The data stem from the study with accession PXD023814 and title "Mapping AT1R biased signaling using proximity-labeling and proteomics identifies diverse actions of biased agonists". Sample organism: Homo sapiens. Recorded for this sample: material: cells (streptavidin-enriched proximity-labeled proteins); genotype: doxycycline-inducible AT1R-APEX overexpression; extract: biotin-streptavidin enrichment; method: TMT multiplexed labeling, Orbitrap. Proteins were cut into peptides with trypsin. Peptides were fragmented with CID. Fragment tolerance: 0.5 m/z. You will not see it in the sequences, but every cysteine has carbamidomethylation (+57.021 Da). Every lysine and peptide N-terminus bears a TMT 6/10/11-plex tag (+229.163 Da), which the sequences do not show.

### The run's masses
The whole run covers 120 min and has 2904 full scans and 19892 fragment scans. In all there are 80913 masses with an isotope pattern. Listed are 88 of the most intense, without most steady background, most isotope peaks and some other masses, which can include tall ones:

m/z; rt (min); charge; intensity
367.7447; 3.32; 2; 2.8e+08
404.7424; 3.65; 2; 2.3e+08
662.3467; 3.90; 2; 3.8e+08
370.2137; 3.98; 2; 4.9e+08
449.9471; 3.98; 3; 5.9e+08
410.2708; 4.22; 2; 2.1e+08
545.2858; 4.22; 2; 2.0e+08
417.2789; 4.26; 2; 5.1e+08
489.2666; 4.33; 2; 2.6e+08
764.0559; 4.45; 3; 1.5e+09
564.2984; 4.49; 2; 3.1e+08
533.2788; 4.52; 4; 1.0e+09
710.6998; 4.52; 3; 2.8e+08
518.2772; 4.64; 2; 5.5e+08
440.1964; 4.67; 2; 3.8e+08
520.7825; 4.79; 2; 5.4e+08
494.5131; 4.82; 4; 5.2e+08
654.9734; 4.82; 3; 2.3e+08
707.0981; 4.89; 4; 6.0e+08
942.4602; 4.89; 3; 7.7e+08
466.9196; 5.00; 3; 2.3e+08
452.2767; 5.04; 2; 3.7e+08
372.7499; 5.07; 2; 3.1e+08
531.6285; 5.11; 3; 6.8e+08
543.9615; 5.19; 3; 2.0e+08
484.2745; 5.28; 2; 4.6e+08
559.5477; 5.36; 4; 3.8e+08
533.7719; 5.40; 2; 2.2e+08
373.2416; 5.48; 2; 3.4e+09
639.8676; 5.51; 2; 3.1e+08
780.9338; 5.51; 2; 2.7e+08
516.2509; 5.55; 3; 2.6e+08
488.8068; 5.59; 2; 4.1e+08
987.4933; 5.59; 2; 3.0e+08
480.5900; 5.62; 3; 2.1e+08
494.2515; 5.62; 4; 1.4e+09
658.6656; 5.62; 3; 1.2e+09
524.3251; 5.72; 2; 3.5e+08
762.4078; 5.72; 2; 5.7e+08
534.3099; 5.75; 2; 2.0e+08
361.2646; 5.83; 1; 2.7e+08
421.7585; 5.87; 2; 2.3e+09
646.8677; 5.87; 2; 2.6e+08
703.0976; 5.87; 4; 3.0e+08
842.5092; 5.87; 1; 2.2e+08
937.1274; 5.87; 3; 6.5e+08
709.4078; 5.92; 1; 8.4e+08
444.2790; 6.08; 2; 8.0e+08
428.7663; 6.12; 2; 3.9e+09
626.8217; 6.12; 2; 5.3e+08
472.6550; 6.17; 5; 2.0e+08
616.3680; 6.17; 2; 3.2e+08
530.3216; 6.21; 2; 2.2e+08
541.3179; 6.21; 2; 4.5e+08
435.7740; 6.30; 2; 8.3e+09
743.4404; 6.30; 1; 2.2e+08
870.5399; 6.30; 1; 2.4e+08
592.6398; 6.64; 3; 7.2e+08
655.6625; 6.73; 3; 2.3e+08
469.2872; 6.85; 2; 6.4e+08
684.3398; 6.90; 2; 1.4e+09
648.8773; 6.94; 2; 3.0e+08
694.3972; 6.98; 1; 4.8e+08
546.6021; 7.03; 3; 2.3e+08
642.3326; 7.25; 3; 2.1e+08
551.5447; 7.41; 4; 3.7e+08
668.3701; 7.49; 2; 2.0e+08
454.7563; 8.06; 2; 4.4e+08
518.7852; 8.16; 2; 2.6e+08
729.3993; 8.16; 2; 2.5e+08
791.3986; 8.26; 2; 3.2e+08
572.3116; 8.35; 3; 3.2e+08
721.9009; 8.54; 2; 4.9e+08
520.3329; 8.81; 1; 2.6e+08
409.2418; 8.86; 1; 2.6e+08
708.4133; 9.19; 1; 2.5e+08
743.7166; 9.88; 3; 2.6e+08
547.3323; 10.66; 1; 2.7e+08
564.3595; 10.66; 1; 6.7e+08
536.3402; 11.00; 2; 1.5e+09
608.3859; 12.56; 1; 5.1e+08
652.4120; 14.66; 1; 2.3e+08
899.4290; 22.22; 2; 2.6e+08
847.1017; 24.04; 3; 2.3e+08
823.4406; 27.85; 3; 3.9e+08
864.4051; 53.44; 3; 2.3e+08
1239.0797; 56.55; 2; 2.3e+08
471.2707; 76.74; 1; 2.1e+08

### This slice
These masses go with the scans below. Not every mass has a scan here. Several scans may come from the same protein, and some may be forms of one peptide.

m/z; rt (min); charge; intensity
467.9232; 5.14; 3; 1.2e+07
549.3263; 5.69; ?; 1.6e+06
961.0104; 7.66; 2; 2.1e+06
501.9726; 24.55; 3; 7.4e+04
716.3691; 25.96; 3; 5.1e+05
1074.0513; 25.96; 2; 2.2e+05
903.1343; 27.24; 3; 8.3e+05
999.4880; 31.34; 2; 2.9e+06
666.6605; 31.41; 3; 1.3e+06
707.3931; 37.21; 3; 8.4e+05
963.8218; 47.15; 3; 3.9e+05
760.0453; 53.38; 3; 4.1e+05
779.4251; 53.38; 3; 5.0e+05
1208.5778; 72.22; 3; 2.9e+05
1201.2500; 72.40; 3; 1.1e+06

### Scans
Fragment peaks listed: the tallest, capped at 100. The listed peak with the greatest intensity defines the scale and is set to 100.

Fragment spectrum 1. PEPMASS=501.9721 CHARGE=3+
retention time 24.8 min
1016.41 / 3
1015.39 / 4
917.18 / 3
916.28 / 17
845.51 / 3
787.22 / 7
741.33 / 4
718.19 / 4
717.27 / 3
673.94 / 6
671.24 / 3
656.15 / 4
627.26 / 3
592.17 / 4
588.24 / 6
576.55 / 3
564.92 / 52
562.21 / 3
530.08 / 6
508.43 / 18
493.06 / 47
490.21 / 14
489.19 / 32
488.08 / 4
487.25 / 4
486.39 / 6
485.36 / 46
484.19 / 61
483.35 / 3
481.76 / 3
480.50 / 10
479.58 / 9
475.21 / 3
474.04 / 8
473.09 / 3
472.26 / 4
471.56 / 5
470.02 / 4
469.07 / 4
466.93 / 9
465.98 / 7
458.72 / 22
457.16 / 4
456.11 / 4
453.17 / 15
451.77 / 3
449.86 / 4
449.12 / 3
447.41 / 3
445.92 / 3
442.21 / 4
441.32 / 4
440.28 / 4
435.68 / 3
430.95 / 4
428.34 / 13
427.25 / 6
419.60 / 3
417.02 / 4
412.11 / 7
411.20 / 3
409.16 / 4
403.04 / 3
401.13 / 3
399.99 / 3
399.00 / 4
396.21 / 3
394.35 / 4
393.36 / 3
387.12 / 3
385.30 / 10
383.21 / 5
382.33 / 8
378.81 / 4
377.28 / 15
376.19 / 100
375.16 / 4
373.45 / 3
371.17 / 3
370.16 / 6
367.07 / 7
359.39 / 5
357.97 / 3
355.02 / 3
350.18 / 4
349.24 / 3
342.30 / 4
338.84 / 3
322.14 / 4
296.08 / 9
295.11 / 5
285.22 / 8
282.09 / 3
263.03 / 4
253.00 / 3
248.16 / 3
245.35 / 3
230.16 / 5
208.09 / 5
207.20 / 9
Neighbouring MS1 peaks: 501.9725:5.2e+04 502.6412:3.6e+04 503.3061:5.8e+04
Candidate: ELDTVEVLK [moderate, 70%]; else EEVSIEVLK [very weak, 15%]
Fragments explained for the leading candidate:
376.19,y1+
377.28,y1+ isotope
385.30,b5-H2O++
458.72,b6++
489.19,y2+
490.21,y2+ isotope
508.43,b7++ or y7-NH3++
564.92,b8++
588.24,y3+
717.27,y4+
787.22,b5+
916.28,b6+
917.18,b6+ isotope

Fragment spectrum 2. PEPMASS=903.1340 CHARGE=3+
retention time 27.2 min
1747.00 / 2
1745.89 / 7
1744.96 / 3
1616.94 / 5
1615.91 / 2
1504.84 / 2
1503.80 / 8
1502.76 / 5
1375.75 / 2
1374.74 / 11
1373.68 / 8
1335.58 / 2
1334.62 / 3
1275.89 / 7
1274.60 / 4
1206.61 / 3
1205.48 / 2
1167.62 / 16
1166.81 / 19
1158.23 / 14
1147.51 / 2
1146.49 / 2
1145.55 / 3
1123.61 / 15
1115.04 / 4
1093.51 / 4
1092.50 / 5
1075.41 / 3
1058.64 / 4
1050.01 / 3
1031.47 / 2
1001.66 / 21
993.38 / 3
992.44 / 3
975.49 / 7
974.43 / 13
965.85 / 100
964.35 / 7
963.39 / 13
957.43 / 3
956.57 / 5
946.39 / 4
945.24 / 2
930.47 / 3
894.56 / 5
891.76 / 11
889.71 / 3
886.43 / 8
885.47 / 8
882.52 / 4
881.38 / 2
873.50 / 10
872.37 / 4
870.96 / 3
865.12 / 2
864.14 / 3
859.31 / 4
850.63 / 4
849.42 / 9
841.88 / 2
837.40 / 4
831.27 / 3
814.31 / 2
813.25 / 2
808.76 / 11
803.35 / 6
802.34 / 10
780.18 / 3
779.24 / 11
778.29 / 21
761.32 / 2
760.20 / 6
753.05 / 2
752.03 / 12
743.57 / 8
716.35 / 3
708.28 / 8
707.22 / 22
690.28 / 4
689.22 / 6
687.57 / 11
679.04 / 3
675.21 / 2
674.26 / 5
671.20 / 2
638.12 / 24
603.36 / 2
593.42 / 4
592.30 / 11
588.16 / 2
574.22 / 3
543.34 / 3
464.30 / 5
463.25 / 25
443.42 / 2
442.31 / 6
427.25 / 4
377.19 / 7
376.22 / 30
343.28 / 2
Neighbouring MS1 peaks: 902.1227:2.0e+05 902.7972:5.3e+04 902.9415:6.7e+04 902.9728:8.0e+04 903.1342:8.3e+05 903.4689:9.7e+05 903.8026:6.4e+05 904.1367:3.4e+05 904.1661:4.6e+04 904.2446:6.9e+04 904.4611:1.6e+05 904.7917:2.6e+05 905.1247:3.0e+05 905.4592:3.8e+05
Candidate: LVTMQTAGNEVELENAADESK [very strong, 99%]
Peaks accounted for:
343.28,b1+
376.22,y1+
377.19,y1+ isotope
442.31,b2+
443.42,b2+ isotope
463.25,y2+
464.30,y2+ isotope
543.34,b3+
574.22,y3-H2O+
592.30,y3+
593.42,y3+ isotope
638.12,b10++
674.26,b4+
675.21,b4+ isotope
687.57,b11++
689.22,y4-H2O+
707.22,y4+
752.03,b12++
778.29,y5+
779.24,y5+ isotope
802.34,b5+
803.35,b5+ isotope
808.76,b13++
849.42,y6+
885.47,b6-H2O+
963.39,y7+
964.35,y7+ isotope
965.85,b16++
974.43,b7+
975.49,b7+ isotope
1031.47,b8+
1075.41,y8-NH3+
1092.50,y8+
1093.51,y8+ isotope
1145.55,b9+
1146.49,b9+ isotope
1166.81,b20++
1205.48,y9+
1274.60,b10+
1334.62,y10+
1335.58,y10+ isotope
1373.68,b11+
1502.76,b12+
1615.91,b13+

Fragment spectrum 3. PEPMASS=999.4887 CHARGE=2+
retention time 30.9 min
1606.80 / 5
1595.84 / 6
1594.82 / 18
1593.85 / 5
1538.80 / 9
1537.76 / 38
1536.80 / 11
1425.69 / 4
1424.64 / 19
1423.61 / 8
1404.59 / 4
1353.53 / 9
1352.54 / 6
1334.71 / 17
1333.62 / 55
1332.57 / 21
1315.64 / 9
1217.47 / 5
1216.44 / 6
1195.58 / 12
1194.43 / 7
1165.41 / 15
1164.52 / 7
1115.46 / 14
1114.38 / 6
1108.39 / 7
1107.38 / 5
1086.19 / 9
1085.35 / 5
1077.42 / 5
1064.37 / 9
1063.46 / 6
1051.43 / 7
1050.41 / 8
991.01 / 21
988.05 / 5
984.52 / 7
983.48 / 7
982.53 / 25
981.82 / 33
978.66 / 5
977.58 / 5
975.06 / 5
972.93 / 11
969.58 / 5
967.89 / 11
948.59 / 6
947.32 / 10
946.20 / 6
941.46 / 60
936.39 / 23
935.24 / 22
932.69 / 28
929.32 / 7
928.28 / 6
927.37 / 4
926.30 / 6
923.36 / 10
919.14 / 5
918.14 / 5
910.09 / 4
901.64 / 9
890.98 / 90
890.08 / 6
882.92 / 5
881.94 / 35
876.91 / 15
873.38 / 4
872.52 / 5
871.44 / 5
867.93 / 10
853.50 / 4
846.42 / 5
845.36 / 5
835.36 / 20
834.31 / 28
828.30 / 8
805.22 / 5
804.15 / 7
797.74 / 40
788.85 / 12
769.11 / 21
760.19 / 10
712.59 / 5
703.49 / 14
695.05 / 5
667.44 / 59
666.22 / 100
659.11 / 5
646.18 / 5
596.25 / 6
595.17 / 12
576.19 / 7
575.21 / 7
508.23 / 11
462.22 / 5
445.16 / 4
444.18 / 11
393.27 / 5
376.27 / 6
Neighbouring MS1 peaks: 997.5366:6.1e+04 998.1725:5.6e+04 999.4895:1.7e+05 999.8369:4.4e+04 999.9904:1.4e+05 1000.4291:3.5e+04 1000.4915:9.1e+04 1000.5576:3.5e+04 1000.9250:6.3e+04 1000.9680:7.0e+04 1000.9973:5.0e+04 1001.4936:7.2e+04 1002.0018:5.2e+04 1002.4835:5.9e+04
Candidate: YDSAPATDGSGTALGWTV [very strong, 99%]
Peaks accounted for:
393.27,b1+
444.18,y4-H2O+
462.22,y4+
508.23,b2+
575.21,y5+
595.17,b3+
596.25,b3+ isotope
646.18,y6+
666.22,b4+
834.31,b6+
935.24,b7+
1050.41,b8+
1063.46,y11+
1107.38,b9+
1164.52,y12+
1194.43,b10+
1332.57,y14+
1352.54,b12+
1423.61,b13+

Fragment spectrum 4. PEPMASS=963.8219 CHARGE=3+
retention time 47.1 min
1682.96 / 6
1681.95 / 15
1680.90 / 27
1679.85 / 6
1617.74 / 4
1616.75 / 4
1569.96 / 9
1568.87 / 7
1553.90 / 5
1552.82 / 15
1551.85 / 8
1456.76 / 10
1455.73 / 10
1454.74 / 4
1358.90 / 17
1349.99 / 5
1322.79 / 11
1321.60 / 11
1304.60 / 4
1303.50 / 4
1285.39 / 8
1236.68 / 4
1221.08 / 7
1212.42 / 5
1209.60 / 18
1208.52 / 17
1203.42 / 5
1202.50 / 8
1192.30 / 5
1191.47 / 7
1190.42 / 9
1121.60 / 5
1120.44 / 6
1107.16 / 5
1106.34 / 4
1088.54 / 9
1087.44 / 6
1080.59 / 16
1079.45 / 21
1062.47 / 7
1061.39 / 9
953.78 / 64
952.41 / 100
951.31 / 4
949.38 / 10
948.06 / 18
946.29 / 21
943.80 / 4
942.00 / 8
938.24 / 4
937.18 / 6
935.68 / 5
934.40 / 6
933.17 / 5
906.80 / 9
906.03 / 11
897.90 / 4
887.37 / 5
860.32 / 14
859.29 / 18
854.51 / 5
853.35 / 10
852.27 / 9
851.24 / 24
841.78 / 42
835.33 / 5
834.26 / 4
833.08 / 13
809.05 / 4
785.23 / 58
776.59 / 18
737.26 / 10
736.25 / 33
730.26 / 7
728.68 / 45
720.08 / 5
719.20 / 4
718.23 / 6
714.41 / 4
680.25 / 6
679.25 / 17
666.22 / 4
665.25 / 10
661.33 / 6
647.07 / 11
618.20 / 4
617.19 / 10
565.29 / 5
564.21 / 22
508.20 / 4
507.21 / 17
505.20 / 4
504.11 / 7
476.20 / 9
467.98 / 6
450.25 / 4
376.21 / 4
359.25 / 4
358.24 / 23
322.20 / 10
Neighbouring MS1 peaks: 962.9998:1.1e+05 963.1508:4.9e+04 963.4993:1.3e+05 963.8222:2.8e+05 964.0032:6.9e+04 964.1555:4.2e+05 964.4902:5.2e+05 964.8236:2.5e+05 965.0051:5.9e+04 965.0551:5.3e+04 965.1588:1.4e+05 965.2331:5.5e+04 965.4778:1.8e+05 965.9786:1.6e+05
Candidate: QPPLSTVPADGYILELDDGN[+0.9840]GGQFR [strong, 95%]
Peaks accounted for:
322.20,y2+
358.24,b1+
359.25,b1+ isotope
450.25,y3+
507.21,y4+
508.20,y4+ isotope
564.21,y5+
565.29,y5+ isotope
665.25,b4+
666.22,b4+ isotope
679.25,y6+
680.25,y6+ isotope
728.68,b12++
736.25,y7+
737.26,y7+ isotope
785.23,b13++
835.33,b6-H2O+
841.78,b14++
851.24,y8+
852.27,y8+ isotope
853.35,b6+
854.51,b6+ isotope
906.03,b15++
949.38,y9-NH3+
952.41,b7+
953.78,b16-H2O++
1061.39,y10-H2O+
1079.45,y10+
1080.59,y10+ isotope
1190.42,y11-H2O+
1208.52,y11+
1303.50,y12-H2O+
1321.60,y12+
1322.79,y12+ isotope
1455.73,b12+
1456.76,b12+ isotope
1568.87,b13+
1569.96,b13+ isotope

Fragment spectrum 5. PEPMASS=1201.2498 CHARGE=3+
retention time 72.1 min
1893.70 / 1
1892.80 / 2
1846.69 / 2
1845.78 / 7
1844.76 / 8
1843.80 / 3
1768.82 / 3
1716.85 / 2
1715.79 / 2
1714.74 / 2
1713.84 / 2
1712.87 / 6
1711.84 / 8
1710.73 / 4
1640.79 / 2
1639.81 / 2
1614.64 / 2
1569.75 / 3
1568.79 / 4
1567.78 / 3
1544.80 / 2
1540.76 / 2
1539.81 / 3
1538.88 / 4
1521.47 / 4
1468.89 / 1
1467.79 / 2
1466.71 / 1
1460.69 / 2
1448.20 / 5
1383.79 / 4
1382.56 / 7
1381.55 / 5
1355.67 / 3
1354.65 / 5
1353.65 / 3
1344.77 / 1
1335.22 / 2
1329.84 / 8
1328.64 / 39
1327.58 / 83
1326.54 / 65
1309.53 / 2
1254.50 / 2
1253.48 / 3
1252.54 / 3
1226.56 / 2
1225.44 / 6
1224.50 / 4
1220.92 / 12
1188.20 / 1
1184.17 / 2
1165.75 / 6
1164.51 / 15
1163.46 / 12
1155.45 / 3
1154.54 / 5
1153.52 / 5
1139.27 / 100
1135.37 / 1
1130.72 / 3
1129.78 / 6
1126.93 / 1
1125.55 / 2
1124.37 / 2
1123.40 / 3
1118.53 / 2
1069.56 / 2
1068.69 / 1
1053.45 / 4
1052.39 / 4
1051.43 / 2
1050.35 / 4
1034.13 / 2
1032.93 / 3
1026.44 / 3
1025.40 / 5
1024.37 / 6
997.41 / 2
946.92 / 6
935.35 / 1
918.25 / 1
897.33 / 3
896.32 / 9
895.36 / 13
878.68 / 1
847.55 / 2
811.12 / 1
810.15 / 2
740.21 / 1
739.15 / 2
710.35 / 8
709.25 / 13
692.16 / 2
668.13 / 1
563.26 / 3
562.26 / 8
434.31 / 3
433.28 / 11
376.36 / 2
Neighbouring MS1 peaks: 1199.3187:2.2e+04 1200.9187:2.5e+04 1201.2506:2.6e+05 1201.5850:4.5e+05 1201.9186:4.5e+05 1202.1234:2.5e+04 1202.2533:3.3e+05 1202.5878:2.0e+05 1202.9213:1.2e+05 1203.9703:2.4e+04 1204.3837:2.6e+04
Candidate: SDLFQDDLYPDTAGPEAALEAEEWFEGK [very strong, 99%]
Peaks accounted for:
433.28,y2+
434.31,y2+ isotope
562.26,y3+
563.26,y3+ isotope
709.25,y4+
710.35,y4+ isotope
895.36,y5+
896.32,y5+ isotope
1050.35,b7+
1051.43,b7+ isotope
1153.52,y7+
1163.46,b8+
1224.50,y8+
1326.54,b9+
1353.65,y9+
1382.56,y23-H2O++
1710.73,b13+

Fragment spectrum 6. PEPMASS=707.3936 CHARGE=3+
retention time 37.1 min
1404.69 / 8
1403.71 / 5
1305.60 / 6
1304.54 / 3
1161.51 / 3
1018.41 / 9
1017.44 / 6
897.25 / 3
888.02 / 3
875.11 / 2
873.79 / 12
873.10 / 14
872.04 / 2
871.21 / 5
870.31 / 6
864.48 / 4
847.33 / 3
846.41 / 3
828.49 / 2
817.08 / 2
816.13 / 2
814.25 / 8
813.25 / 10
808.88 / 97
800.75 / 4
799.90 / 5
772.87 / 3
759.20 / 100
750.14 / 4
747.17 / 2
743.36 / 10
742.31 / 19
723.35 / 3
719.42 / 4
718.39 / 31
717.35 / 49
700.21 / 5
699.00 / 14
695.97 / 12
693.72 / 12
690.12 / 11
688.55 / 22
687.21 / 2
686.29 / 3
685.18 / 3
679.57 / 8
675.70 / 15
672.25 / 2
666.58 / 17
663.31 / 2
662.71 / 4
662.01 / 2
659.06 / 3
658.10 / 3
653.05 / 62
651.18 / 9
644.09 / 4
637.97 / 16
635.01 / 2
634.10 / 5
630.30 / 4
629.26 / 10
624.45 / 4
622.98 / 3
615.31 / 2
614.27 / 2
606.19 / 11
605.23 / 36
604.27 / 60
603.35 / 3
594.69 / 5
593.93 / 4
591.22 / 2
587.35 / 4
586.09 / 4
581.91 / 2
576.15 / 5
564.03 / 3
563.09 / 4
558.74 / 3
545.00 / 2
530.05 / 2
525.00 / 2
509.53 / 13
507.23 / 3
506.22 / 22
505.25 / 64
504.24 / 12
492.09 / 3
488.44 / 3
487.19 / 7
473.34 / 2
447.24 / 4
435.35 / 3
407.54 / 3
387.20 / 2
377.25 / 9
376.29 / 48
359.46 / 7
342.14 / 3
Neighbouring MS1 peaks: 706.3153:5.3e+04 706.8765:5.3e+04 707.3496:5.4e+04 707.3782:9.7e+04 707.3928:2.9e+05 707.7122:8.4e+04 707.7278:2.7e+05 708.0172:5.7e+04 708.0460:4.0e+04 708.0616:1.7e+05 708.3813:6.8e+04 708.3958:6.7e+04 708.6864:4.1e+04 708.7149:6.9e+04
Candidate: NADVIAGFDDGVIVEK [very strong, 99%]
Peaks accounted for:
376.29,y1+
377.25,y1+ isotope
387.20,a2+
487.19,y2-H2O+
505.25,y2+
506.22,y2+ isotope
509.53,b8++
530.05,b3+
604.27,y3+
629.26,b4+
630.30,b4+ isotope
653.05,b11++
690.12,y11++
693.72,b12-H2O++ or b12-NH3++
717.35,y4+
742.31,b5+
743.36,b5+ isotope
759.20,b13++
808.88,b14++
813.25,b6+
870.31,b7+
873.10,b15++
1017.44,b8+
1304.54,b11+
1403.71,b12+

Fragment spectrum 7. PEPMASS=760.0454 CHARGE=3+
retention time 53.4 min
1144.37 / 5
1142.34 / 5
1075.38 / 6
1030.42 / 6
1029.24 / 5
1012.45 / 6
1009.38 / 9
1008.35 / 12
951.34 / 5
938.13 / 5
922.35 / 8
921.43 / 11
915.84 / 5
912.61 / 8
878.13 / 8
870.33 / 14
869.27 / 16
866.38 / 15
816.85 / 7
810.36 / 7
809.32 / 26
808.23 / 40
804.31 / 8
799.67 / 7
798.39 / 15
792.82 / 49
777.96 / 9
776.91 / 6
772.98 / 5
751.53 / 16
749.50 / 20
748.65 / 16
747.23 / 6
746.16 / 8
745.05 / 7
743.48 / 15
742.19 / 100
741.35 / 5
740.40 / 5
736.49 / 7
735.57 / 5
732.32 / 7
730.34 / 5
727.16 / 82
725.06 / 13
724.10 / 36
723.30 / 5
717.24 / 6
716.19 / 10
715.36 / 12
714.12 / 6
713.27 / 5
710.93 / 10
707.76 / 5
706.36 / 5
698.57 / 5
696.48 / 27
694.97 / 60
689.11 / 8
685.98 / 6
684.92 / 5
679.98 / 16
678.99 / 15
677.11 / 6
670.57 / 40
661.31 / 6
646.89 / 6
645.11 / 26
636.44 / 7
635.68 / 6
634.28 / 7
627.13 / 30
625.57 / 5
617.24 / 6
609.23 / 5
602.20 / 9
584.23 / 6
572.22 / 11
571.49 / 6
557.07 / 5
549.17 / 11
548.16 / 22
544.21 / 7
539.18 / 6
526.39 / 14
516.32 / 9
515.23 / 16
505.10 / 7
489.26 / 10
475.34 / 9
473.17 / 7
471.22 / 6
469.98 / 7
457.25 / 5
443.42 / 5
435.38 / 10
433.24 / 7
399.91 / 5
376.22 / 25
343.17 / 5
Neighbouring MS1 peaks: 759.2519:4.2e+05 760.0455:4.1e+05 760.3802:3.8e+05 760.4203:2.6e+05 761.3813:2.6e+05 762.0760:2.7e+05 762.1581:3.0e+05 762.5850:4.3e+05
Candidate: ENPDLACLQSIIFDEER [very strong, 99%]
Peaks accounted for:
473.17,b2+
548.16,y4+
670.57,b10-H2O++
694.97,y5+
792.82,b12++
798.39,b5+
808.23,y6+
809.32,y6+ isotope
869.27,b6+
921.43,y7+
922.35,y7+ isotope
1008.35,y8+
1009.38,y8+ isotope
1029.24,b7+
1142.34,b8+

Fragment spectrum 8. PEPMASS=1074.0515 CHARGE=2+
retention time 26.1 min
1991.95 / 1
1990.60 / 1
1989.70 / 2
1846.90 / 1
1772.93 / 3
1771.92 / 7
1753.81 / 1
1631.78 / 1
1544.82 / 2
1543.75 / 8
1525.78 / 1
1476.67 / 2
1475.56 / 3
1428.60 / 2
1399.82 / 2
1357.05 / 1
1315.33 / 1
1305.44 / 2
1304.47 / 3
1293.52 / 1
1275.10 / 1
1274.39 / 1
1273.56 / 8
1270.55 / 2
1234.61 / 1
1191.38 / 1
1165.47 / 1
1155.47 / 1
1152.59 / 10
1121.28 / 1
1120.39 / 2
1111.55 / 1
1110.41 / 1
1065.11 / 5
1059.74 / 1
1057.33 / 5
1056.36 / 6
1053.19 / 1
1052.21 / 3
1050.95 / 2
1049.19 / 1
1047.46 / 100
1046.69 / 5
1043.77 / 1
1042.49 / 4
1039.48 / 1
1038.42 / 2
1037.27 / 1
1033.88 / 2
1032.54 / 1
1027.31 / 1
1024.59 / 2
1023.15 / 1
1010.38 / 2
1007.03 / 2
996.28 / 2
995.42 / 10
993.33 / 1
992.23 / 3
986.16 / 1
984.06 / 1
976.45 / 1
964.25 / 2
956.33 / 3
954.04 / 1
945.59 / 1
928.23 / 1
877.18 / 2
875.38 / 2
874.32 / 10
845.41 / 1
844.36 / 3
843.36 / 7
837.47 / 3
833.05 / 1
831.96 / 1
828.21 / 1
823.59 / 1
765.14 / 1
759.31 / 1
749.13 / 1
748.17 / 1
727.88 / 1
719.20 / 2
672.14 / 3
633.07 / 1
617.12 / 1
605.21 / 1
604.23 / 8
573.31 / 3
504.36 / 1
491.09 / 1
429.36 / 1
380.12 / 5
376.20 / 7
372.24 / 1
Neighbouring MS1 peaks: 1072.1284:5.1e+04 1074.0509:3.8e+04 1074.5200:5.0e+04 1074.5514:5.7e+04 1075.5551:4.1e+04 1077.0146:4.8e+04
Candidate: AAGSGVSDYDYLDLDK [very strong, 99%]
Peaks accounted for:
376.20,y1+
573.31,b5+
604.23,y3+
605.21,y3+ isotope
672.14,b6+
719.20,y4+
874.32,b8+
875.38,b8+ isotope
995.42,y6+
996.28,y6+ isotope
1065.11,parent-H2O++
1152.59,b10+
1273.56,y8+
1274.39,y8+ isotope
1475.56,y10+
1476.67,y10+ isotope
1543.75,b13+
1544.82,b13+ isotope
1771.92,b15+
1772.93,b15+ isotope

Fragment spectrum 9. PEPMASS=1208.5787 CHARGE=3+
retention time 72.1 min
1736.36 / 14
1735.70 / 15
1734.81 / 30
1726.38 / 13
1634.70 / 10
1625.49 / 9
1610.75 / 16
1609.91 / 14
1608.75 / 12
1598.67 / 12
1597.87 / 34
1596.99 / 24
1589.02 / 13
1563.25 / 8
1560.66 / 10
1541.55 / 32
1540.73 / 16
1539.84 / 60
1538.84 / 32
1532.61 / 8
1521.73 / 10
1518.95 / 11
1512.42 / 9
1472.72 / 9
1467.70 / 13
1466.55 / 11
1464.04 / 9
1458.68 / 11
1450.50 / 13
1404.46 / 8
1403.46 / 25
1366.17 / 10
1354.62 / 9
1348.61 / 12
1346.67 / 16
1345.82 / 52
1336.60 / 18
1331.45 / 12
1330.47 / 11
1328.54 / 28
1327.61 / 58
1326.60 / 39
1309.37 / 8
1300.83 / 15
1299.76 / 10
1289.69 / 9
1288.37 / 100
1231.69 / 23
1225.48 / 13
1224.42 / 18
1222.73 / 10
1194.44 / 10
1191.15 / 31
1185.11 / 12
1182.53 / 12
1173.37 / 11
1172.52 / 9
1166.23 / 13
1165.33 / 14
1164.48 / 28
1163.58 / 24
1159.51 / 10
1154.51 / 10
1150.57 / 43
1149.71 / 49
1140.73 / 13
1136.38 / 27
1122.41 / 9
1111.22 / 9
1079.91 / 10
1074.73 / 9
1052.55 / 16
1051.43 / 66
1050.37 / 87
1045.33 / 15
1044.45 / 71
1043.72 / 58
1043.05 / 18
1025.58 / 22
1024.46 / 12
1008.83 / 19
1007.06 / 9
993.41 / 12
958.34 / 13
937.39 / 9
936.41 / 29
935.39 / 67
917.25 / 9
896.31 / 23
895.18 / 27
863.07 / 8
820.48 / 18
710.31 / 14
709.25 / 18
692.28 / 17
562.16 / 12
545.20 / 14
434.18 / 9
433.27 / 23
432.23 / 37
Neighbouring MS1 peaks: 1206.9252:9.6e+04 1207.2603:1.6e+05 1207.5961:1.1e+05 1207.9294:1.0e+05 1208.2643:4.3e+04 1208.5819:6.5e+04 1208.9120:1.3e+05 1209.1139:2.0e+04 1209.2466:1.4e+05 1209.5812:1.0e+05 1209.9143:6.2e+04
Against scan 5, this peptide measures about 21.99 Da heavier. Shared peaks include that scan's b7+, b8+, b9+, y2+, y3+ and y4+.
Candidate: SDLFQDDLYPDTAGPEAALEAEEWFEGK with a sodium ion in place of a proton (+21.982 Da); the site is not settled [strong, 90%]
Peaks accounted for:
432.23,b2+
433.27,y2+
434.18,y2+ isotope
562.16,y3+
709.25,y4+
820.48,b5+ or b12++
935.39,b6+
936.41,b6+ isotope
993.41,y16++
1024.46,y6+
1043.72,y17++
1044.45,b17++
1050.37,b7+
1051.43,b7+ isotope
1079.91,b18++
1149.71,y19++
1163.58,b8+
1300.83,b22++
1326.60,b9+
1596.99,y26++
1608.75,y12+
1609.91,y12+ isotope

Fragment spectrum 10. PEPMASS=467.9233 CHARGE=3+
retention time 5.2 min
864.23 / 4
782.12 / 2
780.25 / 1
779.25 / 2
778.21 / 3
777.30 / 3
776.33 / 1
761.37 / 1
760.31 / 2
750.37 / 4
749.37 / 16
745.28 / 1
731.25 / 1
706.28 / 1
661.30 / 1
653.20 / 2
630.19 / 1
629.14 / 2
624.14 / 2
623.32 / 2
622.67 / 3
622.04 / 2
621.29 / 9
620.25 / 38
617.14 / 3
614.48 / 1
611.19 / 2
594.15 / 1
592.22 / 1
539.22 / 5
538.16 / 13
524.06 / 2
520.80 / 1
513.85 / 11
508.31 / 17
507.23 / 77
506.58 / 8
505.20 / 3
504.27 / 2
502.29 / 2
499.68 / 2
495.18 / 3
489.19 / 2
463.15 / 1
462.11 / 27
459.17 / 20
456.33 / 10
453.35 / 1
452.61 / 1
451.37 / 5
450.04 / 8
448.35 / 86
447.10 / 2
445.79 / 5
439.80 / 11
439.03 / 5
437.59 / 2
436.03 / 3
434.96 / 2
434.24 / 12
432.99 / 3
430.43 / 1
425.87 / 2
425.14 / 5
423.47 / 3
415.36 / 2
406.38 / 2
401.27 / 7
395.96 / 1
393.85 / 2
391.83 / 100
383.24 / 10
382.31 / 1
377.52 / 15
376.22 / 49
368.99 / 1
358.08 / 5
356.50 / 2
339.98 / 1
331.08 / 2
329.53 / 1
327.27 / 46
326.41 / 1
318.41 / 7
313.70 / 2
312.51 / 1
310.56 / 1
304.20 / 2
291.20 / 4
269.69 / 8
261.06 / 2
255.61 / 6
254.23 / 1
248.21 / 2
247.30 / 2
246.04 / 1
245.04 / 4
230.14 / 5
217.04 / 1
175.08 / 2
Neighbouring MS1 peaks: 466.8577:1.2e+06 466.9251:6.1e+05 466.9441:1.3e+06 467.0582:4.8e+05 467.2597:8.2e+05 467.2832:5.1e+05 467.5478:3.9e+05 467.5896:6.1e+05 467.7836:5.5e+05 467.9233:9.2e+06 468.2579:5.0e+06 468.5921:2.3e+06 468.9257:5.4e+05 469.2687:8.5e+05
Candidate: GNHDELMK [very strong, 99%]
Peaks accounted for:
327.27,b4++
376.22,y1+
391.83,b5++
401.27,b2+
448.35,b6++
462.11,parent-H2O+++
507.23,y2+
508.31,y2+ isotope
513.85,b7++
538.16,b3+
539.22,b3+ isotope
620.25,y3+
621.29,y3+ isotope
653.20,b4+
749.37,y4+
750.37,y4+ isotope

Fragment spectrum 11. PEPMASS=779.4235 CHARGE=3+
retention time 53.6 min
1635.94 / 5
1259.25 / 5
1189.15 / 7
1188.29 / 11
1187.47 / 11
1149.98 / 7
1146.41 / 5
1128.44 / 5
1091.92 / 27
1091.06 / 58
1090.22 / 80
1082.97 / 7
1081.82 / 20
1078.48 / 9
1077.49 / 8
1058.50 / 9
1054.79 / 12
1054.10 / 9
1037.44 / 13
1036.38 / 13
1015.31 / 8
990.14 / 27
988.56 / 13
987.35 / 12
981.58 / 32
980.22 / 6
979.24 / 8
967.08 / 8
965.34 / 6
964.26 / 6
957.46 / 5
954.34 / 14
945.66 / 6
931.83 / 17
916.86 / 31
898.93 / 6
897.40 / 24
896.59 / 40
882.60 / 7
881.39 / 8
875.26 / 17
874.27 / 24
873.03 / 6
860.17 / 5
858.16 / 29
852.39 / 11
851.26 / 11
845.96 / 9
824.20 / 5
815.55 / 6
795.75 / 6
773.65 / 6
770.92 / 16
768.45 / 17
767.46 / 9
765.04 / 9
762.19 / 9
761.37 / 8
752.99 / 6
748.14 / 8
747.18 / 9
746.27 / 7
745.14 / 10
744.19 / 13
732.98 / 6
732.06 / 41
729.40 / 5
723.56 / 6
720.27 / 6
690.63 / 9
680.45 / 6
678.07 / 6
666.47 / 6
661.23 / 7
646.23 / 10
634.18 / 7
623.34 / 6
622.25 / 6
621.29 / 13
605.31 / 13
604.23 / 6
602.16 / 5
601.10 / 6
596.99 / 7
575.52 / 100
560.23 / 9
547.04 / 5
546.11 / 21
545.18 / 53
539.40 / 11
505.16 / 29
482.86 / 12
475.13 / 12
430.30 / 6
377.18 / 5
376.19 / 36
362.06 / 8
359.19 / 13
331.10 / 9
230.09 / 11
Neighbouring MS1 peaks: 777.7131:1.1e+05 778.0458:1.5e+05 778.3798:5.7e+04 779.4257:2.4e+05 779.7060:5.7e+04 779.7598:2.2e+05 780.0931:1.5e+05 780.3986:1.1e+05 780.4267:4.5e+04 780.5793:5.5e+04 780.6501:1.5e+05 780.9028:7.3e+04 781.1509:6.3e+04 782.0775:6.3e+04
Candidate: none found

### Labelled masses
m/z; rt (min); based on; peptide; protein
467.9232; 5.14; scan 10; GNHDELMK; ABCB1
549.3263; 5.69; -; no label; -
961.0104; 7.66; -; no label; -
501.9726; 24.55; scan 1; ELDTVEVLK (uncertain); -
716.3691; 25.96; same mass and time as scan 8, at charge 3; AAGSGVSDYDYLDLDK; TRIM9
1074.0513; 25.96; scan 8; AAGSGVSDYDYLDLDK; TRIM9
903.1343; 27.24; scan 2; LVTMQTAGNEVELENAADESK; ABCB1
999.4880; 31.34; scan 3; YDSAPATDGSGTALGWTV; Streptavidin (P22629) of Streptomyces avidinii, a contaminant
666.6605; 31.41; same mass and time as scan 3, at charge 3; YDSAPATDGSGTALGWTV; Streptavidin (P22629) of Streptomyces avidinii, a contaminant
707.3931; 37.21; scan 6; NADVIAGFDDGVIVEK; ABCB1
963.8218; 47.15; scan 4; QPPLSTVPADGYILELDDGN[+0.9840]GGQFR; TRIM9
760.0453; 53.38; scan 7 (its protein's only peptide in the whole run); ENPDLACLQSIIFDEER; TTC4 (rests on one peptide)
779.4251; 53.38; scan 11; no label; -
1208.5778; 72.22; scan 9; SDLFQDDLYPDTAGPEAALEAEEWFEGK and a sodium ion in place of a proton (+21.982 Da), position not fixed by the fragments; CORO1C
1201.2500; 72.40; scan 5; SDLFQDDLYPDTAGPEAALEAEEWFEGK; CORO1C

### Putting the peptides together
- Scans 2, 6 and 10: 3 peptides of ATP-dependent translocase ABCB1 (ABCB1, P08183). These scans cover residues 594-617 and 625-645 of its 1280 residues.
- Scans 4 and 8: 2 peptides of E3 ubiquitin-protein ligase TRIM9 (TRIM9, Q9C026). These scans cover residues 52-67 and 464-488 of its 710 residues.